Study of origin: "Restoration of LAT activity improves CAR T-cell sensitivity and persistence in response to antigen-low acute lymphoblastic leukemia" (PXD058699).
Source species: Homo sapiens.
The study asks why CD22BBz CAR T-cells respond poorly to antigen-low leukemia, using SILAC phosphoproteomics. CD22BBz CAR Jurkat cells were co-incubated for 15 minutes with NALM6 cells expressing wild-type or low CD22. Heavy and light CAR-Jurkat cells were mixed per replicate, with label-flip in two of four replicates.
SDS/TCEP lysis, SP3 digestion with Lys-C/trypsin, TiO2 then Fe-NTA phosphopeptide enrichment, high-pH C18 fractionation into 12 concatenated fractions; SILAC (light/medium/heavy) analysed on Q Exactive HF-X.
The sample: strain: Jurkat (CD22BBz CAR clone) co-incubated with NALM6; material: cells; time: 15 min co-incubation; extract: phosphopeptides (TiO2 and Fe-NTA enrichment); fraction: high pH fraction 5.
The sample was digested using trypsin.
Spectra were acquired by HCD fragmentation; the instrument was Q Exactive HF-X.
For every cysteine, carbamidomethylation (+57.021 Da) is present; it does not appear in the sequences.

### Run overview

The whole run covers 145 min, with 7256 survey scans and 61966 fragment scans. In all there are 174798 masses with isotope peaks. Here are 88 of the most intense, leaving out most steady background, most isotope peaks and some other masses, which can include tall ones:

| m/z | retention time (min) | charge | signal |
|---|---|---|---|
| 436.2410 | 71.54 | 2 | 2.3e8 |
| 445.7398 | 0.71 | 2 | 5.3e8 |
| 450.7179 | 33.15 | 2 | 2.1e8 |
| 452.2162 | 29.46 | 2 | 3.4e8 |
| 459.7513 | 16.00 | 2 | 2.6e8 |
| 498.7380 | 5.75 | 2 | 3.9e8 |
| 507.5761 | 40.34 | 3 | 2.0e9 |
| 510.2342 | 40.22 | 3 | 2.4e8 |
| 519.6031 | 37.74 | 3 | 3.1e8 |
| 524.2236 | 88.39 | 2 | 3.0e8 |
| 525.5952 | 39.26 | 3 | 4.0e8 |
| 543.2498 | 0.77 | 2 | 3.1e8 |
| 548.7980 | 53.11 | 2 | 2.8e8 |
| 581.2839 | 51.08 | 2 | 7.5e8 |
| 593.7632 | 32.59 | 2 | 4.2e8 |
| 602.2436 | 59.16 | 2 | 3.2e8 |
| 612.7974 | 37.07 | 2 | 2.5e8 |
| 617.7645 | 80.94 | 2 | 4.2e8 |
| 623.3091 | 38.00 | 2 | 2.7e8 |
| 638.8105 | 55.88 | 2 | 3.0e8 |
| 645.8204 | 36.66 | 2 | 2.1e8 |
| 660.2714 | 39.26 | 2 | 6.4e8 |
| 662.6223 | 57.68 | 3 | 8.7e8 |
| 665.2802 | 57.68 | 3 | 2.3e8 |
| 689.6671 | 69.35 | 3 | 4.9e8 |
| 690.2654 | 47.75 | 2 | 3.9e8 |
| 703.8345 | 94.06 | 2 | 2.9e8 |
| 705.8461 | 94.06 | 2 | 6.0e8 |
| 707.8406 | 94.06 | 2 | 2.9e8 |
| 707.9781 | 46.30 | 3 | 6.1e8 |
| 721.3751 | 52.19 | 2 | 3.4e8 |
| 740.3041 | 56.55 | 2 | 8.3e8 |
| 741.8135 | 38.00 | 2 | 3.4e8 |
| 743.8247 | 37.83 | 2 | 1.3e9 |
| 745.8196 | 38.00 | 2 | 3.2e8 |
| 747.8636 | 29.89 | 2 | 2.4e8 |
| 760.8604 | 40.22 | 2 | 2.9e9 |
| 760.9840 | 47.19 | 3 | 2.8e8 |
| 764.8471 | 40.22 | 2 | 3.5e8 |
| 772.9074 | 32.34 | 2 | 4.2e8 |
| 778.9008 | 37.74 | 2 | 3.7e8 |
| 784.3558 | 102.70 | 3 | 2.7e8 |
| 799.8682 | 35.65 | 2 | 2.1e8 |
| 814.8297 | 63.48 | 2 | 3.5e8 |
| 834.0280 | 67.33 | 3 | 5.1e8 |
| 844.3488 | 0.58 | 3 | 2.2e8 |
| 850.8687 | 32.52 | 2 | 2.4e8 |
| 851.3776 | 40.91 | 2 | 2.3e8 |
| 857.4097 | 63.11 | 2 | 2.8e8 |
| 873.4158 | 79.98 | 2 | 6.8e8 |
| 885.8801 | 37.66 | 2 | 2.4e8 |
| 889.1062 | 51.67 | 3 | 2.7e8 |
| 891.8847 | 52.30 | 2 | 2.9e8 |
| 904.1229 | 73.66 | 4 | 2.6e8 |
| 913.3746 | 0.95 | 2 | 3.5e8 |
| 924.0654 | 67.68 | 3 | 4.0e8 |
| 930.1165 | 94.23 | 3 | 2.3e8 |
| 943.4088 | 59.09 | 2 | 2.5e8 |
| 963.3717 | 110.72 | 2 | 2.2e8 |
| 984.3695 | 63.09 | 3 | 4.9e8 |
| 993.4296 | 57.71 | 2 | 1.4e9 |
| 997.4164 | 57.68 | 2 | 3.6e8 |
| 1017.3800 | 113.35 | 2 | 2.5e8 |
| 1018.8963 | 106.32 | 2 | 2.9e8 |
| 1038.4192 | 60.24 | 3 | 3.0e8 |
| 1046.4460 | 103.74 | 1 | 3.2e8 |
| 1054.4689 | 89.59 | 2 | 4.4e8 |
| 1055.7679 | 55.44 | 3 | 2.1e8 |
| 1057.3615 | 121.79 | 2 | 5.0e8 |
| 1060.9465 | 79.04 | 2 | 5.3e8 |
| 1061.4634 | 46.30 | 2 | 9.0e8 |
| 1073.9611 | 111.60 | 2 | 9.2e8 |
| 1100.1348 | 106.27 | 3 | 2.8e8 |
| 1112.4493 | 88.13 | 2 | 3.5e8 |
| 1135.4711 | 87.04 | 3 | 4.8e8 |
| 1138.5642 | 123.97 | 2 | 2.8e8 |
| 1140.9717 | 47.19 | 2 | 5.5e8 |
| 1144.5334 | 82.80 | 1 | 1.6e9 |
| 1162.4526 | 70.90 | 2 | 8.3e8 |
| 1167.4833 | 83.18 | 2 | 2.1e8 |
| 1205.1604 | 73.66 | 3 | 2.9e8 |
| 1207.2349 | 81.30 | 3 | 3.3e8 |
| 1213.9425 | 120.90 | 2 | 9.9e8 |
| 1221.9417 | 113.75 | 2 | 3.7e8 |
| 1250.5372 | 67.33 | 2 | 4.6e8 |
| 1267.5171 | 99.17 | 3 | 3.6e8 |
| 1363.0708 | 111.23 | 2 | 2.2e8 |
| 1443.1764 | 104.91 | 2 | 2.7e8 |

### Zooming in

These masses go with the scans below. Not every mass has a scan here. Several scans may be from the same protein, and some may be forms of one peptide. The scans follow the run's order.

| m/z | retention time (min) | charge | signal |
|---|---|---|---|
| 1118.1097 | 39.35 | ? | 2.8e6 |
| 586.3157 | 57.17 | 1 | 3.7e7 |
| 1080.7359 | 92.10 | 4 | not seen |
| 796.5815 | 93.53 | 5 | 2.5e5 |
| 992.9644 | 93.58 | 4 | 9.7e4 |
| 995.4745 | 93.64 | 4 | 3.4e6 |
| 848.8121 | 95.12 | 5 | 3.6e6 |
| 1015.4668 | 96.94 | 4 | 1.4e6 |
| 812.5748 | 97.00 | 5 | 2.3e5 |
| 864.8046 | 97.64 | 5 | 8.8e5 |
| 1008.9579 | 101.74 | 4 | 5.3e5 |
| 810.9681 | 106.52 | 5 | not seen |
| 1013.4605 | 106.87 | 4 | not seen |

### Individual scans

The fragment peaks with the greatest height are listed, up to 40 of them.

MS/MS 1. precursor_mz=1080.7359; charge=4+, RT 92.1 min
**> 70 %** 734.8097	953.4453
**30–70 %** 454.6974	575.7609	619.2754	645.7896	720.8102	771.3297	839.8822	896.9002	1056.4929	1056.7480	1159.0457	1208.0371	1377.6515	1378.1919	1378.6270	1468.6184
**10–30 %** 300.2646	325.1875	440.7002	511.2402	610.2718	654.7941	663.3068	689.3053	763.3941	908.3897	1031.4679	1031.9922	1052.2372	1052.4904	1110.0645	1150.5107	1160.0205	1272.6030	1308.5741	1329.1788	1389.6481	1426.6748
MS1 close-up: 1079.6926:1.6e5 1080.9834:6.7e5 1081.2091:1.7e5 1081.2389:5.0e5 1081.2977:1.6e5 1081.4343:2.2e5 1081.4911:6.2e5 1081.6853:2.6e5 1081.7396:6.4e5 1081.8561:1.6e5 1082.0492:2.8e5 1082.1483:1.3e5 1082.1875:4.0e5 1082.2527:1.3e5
Match: DREGPTDHLESACPLNLPLQNNHT[+79.9663]AADM[+15.9949]YLSPVRS[+79.9663]PK [tentative, 55%] / DREGPTDHLESACPLNLPLQNNHTAADM[+15.9949]YLS[+79.9663]PVRS[+79.9663]PK [doubtful, 20%] / DREGPTDHLESACPLNLPLQNNHT[+79.9663]AADM[+15.9949]YLS[+79.9663]PVRSPK [doubtful, 10%]
The site of the modification is ambiguous.
Fragment ions for the leading candidate: 325.1875 -> PLN internal, 454.6974 -> b8^2, 511.2402 -> b9^2, 575.7609 -> b10^2, 610.2718 -> b11-H2O^2, 619.2754 -> b11^2, 645.7896 -> b12-H2O^2, 654.7941 -> b12^2, 734.8097 -> b13^2, 763.3941 -> y6, 771.3297 -> b7, 839.8822 -> b15^2, 896.9002 -> b16^2, 908.3897 -> b8, 953.4453 -> b17^2, 1150.5107 -> b10, 1159.0457 -> y20-H3PO4^2, 1208.0371 -> y20^2, 1272.6030 -> y22-H3PO4^2, 1308.5741 -> b12, 1426.6748 -> y24^2, 1468.6184 -> b13

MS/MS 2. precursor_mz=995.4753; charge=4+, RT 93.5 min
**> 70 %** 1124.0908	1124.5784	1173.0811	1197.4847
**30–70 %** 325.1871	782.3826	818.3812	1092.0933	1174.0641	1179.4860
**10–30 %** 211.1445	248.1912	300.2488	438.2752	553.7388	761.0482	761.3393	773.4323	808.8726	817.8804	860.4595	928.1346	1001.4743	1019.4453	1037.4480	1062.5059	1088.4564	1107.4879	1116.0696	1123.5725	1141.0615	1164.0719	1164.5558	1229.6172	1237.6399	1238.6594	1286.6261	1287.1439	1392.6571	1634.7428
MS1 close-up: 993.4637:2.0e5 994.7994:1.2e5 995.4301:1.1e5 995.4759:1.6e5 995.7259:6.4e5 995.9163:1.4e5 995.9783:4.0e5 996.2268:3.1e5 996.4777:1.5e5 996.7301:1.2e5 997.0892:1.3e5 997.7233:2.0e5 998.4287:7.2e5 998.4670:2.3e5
Match: EGPTDHLESACPLNLPLQNNHTAADM[+15.9949]YLSPVR[+6.0201]S[+79.9663]PK[+4.0251] [fairly confident, 85%]
Fragment ions: 211.1445 -> PL internal, 248.1912 -> y2, 325.1871 -> y8^3, 761.3393 -> b14^2, 773.4323 -> y6, 782.3826 -> y20^3, 808.8726 -> b15-H2O^2, 817.8804 -> b15^2, 818.3812 -> b15^2 isotope, 860.4595 -> y7, 928.1346 -> y24^3, 1019.4453 -> b10-H2O, 1037.4480 -> b10, 1124.0908 -> y20-H3PO4^2, 1164.0719 -> y20-H2O^2, 1164.5558 -> y20-NH3^2, 1173.0811 -> y20^2, 1179.4860 -> b11-H2O, 1197.4847 -> b11, 1229.6172 -> y21^2, 1237.6399 -> y22-H3PO4^2, 1286.6261 -> y22^2, 1634.7428 -> b15

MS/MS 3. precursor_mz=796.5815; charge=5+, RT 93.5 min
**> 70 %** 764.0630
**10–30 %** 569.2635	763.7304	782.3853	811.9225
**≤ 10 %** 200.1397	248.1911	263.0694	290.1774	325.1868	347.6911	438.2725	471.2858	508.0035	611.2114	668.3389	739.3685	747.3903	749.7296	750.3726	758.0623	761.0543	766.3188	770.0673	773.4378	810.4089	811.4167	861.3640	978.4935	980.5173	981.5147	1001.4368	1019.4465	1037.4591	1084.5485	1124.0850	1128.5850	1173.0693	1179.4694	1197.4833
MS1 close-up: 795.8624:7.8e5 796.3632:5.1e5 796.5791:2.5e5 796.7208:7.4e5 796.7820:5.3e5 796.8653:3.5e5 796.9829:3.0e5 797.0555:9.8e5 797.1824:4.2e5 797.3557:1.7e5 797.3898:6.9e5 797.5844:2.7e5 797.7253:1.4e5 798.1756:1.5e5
Same neutral mass as scan 2, at another charge and at about the same time. Recurring here: scan 2's b10, b11, y2, y6, y8^3, y20^2 and y20^3.
Match: EGPTDHLESACPLNLPLQNNHTAADM[+15.9949]YLSPVR[+6.0201]S[+79.9663]PK[+4.0251] [tentative, 50%] / EGPTDHLESACPLNLPLQNNHTAADM[+15.9949]YLS[+79.9663]PVR[+6.0201]SPK[+4.0251] [doubtful, 5%]
The site of the modification is ambiguous.
Fragment ions for the leading candidate: 248.1911 -> y2, 325.1868 -> y8^3, 773.4378 -> y6, 782.3853 -> y20^3, 861.3640 -> b8-H2O, 1019.4465 -> b10-H2O, 1037.4591 -> b10, 1124.0850 -> y20-H3PO4^2, 1173.0693 -> y20^2, 1179.4694 -> b11-H2O, 1197.4833 -> b11

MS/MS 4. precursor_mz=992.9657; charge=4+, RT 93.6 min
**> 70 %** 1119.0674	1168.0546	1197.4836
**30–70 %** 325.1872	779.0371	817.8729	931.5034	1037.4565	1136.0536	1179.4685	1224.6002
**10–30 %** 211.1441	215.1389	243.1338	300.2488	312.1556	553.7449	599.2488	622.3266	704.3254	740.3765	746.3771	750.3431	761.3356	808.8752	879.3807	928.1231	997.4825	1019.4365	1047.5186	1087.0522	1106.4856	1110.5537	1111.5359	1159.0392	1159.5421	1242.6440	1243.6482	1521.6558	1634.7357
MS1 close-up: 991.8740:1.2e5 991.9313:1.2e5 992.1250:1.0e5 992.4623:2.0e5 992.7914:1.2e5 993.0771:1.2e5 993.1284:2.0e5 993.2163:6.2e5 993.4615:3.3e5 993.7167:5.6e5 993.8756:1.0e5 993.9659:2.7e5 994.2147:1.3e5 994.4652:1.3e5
Match: EGPTDHLESACPLNLPLQNNHTAADM[+15.9949]YLS[+79.9663]PVRSPK [doubtful, 30%] / EGPTDHLESACPLNLPLQNNHTAADM[+15.9949]YLSPVRS[+79.9663]PK [doubtful, 30%]
The site of the modification is ambiguous.
Fragment ions for the leading candidate: 211.1441 -> PL internal, 215.1389 -> LE-CO internal, 243.1338 -> LE internal, 325.1872 -> PLN internal, 599.2488 -> b11^2, 704.3254 -> b13^2, 750.3431 -> b7, 761.3356 -> b14^2, 779.0371 -> y20^3, 808.8752 -> b15-H2O^2, 817.8729 -> b15^2, 879.3807 -> b8, 1019.4365 -> b10-H2O, 1037.4565 -> b10, 1111.5359 -> y29^3, 1119.0674 -> y20-H3PO4^2, 1136.0536 -> y20-CH4SO^2, 1159.0392 -> y20-H2O^2, 1159.5421 -> y20-NH3^2, 1168.0546 -> y20^2, 1179.4685 -> b11-H2O, 1197.4836 -> b11, 1224.6002 -> y21^2, 1521.6558 -> b14, 1634.7357 -> b15

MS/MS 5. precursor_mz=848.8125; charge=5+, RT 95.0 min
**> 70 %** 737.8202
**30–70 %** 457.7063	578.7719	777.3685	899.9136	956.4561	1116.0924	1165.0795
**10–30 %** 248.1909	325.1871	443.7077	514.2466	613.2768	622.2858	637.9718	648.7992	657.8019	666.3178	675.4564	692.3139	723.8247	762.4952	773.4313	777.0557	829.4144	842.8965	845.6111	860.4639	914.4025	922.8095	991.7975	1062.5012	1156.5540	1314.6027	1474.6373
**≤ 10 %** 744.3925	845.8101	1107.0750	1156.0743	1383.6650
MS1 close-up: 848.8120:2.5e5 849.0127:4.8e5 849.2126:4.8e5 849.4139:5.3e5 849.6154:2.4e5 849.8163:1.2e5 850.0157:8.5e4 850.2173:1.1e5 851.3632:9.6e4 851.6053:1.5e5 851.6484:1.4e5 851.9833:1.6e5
Compared with scan 2, the neutral mass is about 261.15 Da heavier. The peaks in common include scan 2's y2, y6, y7 and y8^3.
Match: DR[+6.0201]EGPTDHLESACPLNLPLQNNHTAADMYLSPVR[+6.0201]S[+79.9663]PK[+4.0251] [fairly confident, 90%]
Fragment ions: 248.1909 -> y2, 325.1871 -> y8^3, 457.7063 -> b8^2, 514.2466 -> b9^2, 578.7719 -> b10^2, 613.2768 -> b11-H2O^2, 622.2858 -> b11^2, 637.9718 -> b17^3, 648.7992 -> b12-H2O^2, 657.8019 -> b12^2, 675.4564 -> y6-H3PO4, 737.8202 -> b13^2, 762.4952 -> y7-H3PO4, 773.4313 -> y6, 777.0557 -> y20^3, 842.8965 -> b15^2, 860.4639 -> y7, 899.9136 -> b16^2, 914.4025 -> b8, 922.8095 -> y24^3, 956.4561 -> b17^2, 991.7975 -> b27^3, 1116.0924 -> y20-H3PO4^2, 1156.0743 -> y20-H2O^2, 1156.5540 -> b10, 1165.0795 -> y20^2, 1314.6027 -> b12, 1474.6373 -> b13

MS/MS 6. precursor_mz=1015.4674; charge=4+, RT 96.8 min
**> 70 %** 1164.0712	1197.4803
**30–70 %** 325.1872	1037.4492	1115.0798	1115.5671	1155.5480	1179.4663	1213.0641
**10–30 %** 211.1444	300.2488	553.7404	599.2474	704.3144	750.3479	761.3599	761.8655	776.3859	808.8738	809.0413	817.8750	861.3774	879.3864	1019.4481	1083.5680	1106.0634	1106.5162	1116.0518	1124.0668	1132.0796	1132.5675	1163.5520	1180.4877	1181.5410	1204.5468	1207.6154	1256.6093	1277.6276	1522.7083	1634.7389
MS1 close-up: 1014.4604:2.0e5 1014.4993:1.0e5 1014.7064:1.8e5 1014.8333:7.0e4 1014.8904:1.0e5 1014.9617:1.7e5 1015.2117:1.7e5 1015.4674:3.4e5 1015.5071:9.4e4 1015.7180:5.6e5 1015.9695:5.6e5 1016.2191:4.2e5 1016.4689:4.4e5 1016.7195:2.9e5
Match: EGPTDHLESACPLNLPLQNNHTAADM[+15.9949]YLS[+79.9663]PVR[+6.0201]S[+79.9663]PK[+4.0251] [tentative, 50%]
Fragment ions: 211.1444 -> PL internal, 325.1872 -> PLN internal, 599.2474 -> b11^2, 704.3144 -> b13^2, 750.3479 -> b7, 761.8655 -> y13-H3PO4^2, 808.8738 -> b15-H2O^2, 809.0413 -> y20^3, 817.8750 -> b15^2, 861.3774 -> y14^2, 879.3864 -> b8, 1019.4481 -> b10-H2O, 1037.4492 -> b10, 1164.0712 -> y20-H3PO4^2, 1179.4663 -> b11-H2O, 1197.4803 -> b11, 1204.5468 -> y20-NH3^2, 1213.0641 -> y20^2, 1277.6276 -> y22-H3PO4^2, 1522.7083 -> y13-H3PO4, 1634.7389 -> b15

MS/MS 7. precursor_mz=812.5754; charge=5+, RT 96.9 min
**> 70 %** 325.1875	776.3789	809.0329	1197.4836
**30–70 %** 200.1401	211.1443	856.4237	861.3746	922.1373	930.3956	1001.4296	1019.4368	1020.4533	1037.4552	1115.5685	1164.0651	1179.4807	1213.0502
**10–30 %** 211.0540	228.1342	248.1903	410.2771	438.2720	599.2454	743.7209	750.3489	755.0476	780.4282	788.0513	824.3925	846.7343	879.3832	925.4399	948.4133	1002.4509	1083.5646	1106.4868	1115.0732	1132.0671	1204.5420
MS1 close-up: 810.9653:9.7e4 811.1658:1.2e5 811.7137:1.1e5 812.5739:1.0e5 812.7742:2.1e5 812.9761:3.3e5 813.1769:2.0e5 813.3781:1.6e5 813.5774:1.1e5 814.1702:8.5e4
Relative to scan 2, this peptide measures about 79.97 Da heavier. Recurring here: that scan's b10, b11 and y2. Moved by the same mass, divided by the ion's charge: scan 2's y20^2 to 1213.0502, y20^3 to 809.0329.
Match: EGPTDHLESACPLNLPLQNNHTAADM[+15.9949]YLS[+79.9663]PVR[+6.0201]S[+79.9663]PK[+4.0251] [tentative, 55%] / EGPTDHLESACPLNLPLQNNHTAADM[+15.9949]Y[+79.9663]LSPVR[+6.0201]S[+79.9663]PK[+4.0251] [doubtful, 10%] / EGPTDHLESACPLNLPLQNNHTAADM[+15.9949]Y[+79.9663]LS[+79.9663]PVR[+6.0201]SPK[+4.0251] [doubtful, 10%] / EGPTDHLESACPLNLPLQNNHT[+79.9663]AADM[+15.9949]YLSPVR[+6.0201]S[+79.9663]PK[+4.0251] [doubtful, 5%]
The site of the modification is ambiguous.
Fragment ions for the leading candidate: 200.1401 -> LN-CO internal, 211.1443 -> PL internal, 228.1342 -> LN internal, 248.1903 -> y2, 325.1875 -> PLN internal, 438.2720 -> PLNL internal, 599.2454 -> b11^2, 750.3489 -> b7, 809.0329 -> y20^3, 846.7343 -> y21^3, 861.3746 -> y14^2, 879.3832 -> b8, 948.4133 -> b26^3, 1019.4368 -> b10-H2O, 1037.4552 -> b10, 1164.0651 -> y20-H3PO4^2, 1179.4807 -> b11-H2O, 1197.4836 -> b11, 1204.5420 -> y20-NH3^2, 1213.0502 -> y20^2

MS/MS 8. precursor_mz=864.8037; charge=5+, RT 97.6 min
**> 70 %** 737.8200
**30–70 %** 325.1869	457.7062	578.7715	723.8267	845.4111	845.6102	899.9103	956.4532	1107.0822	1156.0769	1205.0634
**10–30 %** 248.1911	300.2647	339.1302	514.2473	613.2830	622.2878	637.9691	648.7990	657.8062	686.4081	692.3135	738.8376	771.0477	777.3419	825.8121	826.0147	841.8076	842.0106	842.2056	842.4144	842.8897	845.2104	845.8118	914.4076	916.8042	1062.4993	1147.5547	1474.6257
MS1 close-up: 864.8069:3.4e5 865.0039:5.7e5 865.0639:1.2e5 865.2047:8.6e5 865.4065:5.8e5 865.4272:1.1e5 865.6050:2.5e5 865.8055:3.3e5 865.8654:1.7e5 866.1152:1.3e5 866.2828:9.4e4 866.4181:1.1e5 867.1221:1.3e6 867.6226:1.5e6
Compared with scan 5, this peptide measures about 79.96 Da heavier. Recurring here: scan 5's b12^2, b13, b13^2, b15^2, b16^2, b17^2, b17^3 and y2. Moved by the same mass, divided by the ion's charge: scan 5's y20^2 to 1205.0634.
Match: DR[+6.0201]EGPTDHLESACPLNLPLQNNHTAADMYLS[+79.9663]PVR[+6.0201]S[+79.9663]PK[+4.0251] [leaning, 70%] / DR[+6.0201]EGPTDHLESACPLNLPLQNNHTAADMY[+79.9663]LSPVR[+6.0201]S[+79.9663]PK[+4.0251] [doubtful, 5%] / DR[+6.0201]EGPTDHLESACPLNLPLQNNHTAADMY[+79.9663]LS[+79.9663]PVR[+6.0201]SPK[+4.0251] [doubtful, 5%]
The site of the modification is ambiguous.
Fragment ions for the leading candidate: 248.1911 -> y2, 325.1869 -> PLN internal, 457.7062 -> b8^2, 514.2473 -> b9^2, 578.7715 -> b10^2, 613.2830 -> b11-H2O^2, 622.2878 -> b11^2, 637.9691 -> b17^3, 648.7990 -> b12-H2O^2, 657.8062 -> b12^2, 737.8200 -> b13^2, 777.3419 -> b7, 842.8897 -> b15^2, 845.2104 -> precursor-H3PO4^5, 845.4111 -> precursor-H3PO4^5 isotope, 845.6102 -> precursor-H3PO4^5 2nd isotope, 845.8118 -> precursor-H3PO4^5 3rd isotope, 899.9103 -> b16^2, 914.4076 -> b8, 956.4532 -> b17^2, 1156.0769 -> y20-H3PO4^2, 1205.0634 -> y20^2, 1474.6257 -> b13

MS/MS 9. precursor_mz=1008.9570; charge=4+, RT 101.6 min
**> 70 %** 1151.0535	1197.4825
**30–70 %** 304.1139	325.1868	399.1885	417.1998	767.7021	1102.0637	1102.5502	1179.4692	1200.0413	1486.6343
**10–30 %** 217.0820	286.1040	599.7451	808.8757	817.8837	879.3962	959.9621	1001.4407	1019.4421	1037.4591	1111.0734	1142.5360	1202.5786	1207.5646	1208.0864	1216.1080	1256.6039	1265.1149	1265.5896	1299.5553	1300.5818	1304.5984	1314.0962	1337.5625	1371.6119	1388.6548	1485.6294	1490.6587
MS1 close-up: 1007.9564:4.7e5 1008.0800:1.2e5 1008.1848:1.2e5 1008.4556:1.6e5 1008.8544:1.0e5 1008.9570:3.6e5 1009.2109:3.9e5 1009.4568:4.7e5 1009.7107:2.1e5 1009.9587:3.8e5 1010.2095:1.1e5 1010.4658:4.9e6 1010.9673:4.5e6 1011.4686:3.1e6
Match: EGPTDHLESACPLNLPLQNNHTAADMYLS[+79.9663]PVRS[+79.9663]PK [tentative, 45%] / EGPTDHLESACPLNLPLQNNHTAADMY[+79.9663]LSPVRS[+79.9663]PK [doubtful, 5%] / EGPTDHLESACPLNLPLQNNHTAADMY[+79.9663]LS[+79.9663]PVRSPK [doubtful, 5%]
The site of the modification is ambiguous.
Fragment ions for the leading candidate: 325.1868 -> PLN internal, 808.8757 -> b15-H2O^2, 817.8837 -> b15^2, 879.3962 -> b8, 1019.4421 -> b10-H2O, 1037.4591 -> b10, 1151.0535 -> y20-H3PO4^2, 1179.4692 -> b11-H2O, 1197.4825 -> b11, 1200.0413 -> y20^2, 1207.5646 -> y21-H3PO4^2, 1256.6039 -> y21^2, 1304.5984 -> y22-H2O^2, 1337.5625 -> y10

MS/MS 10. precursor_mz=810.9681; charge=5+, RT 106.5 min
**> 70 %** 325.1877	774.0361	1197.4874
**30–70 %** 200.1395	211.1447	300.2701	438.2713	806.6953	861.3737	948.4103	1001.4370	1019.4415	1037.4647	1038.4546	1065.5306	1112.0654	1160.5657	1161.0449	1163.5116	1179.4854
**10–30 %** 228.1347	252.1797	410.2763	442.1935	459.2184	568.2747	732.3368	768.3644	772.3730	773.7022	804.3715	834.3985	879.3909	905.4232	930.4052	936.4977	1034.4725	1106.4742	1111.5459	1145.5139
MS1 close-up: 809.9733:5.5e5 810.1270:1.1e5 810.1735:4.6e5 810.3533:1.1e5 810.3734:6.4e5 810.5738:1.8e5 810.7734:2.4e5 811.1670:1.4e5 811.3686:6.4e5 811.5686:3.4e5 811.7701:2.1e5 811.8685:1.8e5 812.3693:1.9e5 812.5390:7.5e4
Match: EGPTDHLESACPLNLPLQNNHTAADM[+15.9949]YLS[+79.9663]PVRS[+79.9663]PK at M+2 [tentative, 45%]
Fragment ions: 325.1877 -> PLN internal, 438.2713 -> PLNL internal, 732.3368 -> b7-H2O, 861.3737 -> b8-H2O, 879.3909 -> b8, 948.4103 -> b26^3, 1019.4415 -> b10-H2O, 1037.4647 -> b10, 1161.0449 -> b21-NH3^2, 1179.4854 -> b11-H2O, 1197.4874 -> b11

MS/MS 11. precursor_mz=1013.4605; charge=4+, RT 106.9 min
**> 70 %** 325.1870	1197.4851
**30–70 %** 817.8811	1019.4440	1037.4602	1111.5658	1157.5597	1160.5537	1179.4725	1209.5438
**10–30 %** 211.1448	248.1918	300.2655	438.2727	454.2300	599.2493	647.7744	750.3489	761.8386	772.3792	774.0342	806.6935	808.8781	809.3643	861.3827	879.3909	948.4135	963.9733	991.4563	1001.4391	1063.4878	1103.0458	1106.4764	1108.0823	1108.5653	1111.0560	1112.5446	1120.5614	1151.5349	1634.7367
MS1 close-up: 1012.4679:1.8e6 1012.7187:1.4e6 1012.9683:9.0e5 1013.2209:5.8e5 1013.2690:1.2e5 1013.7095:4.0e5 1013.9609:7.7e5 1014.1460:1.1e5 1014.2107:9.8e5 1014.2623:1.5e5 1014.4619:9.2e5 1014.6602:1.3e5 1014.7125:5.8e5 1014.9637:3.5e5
Match: EGPTDHLESACPLNLPLQNNHTAADM[+15.9949]YLS[+79.9663]PVRS[+79.9663]PK at M+2 [tentative, 50%]
Fragment ions: 211.1448 -> PL internal, 325.1870 -> PLN internal, 438.2727 -> PLNL internal, 599.2493 -> b11^2, 647.7744 -> b12^2, 750.3489 -> b7, 808.8781 -> b15-H2O^2, 809.3643 -> b15-NH3^2, 817.8811 -> b15^2, 861.3827 -> b8-H2O, 879.3909 -> b8, 948.4135 -> b26^3, 1019.4440 -> b10-H2O, 1037.4602 -> b10, 1108.5653 -> y9-H3PO4, 1160.5537 -> b21-H2O^2, 1179.4725 -> b11-H2O, 1197.4851 -> b11, 1634.7367 -> b15

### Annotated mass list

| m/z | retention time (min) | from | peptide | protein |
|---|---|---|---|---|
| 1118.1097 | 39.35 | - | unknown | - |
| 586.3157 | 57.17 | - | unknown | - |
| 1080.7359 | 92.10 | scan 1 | DREGPTDHLESACPLNLPLQNNHT[+79.9663]AADM[+15.9949]YLSPVRS[+79.9663]PK (site uncertain) | RB1 |
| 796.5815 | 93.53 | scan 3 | EGPTDHLESACPLNLPLQNNHTAADM[+15.9949]YLSPVR[+6.0201]S[+79.9663]PK[+4.0251] (uncertain) | RB1, if the peptide is right |
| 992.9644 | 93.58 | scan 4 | EGPTDHLESACPLNLPLQNNHTAADM[+15.9949]YLS[+79.9663]PVRSPK (only a guess) | RB1, if the peptide is right |
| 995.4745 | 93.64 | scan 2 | EGPTDHLESACPLNLPLQNNHTAADM[+15.9949]YLSPVR[+6.0201]S[+79.9663]PK[+4.0251] | RB1 |
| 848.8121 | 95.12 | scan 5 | DR[+6.0201]EGPTDHLESACPLNLPLQNNHTAADMYLSPVR[+6.0201]S[+79.9663]PK[+4.0251] | RB1 |
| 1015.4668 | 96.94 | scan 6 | EGPTDHLESACPLNLPLQNNHTAADM[+15.9949]YLS[+79.9663]PVR[+6.0201]S[+79.9663]PK[+4.0251] (only a guess) | RB1, if the peptide is right |
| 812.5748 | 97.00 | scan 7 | EGPTDHLESACPLNLPLQNNHTAADM[+15.9949]YLS[+79.9663]PVR[+6.0201]S[+79.9663]PK[+4.0251] (site uncertain) | RB1 |
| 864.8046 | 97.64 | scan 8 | DR[+6.0201]EGPTDHLESACPLNLPLQNNHTAADMYLS[+79.9663]PVR[+6.0201]S[+79.9663]PK[+4.0251] (uncertain) | RB1, if the peptide is right |
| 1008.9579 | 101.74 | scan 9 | EGPTDHLESACPLNLPLQNNHTAADMYLS[+79.9663]PVRS[+79.9663]PK (only a guess) | RB1, if the peptide is right |
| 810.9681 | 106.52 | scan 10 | EGPTDHLESACPLNLPLQNNHTAADM[+15.9949]YLS[+79.9663]PVRS[+79.9663]PK at M+2 (only a guess) | RB1, if the peptide is right |
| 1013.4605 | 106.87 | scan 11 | EGPTDHLESACPLNLPLQNNHTAADM[+15.9949]YLS[+79.9663]PVRS[+79.9663]PK at M+2 (uncertain) | RB1, if the peptide is right |

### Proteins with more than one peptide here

- Scans 1, 2, 5 and 7: 2 peptides of Retinoblastoma-associated protein (RB1, P06400). These scans cover residues 578-614 of its 928 residues. Scans 3, 4, 6, 8, 9, 10 and 11 may belong here too.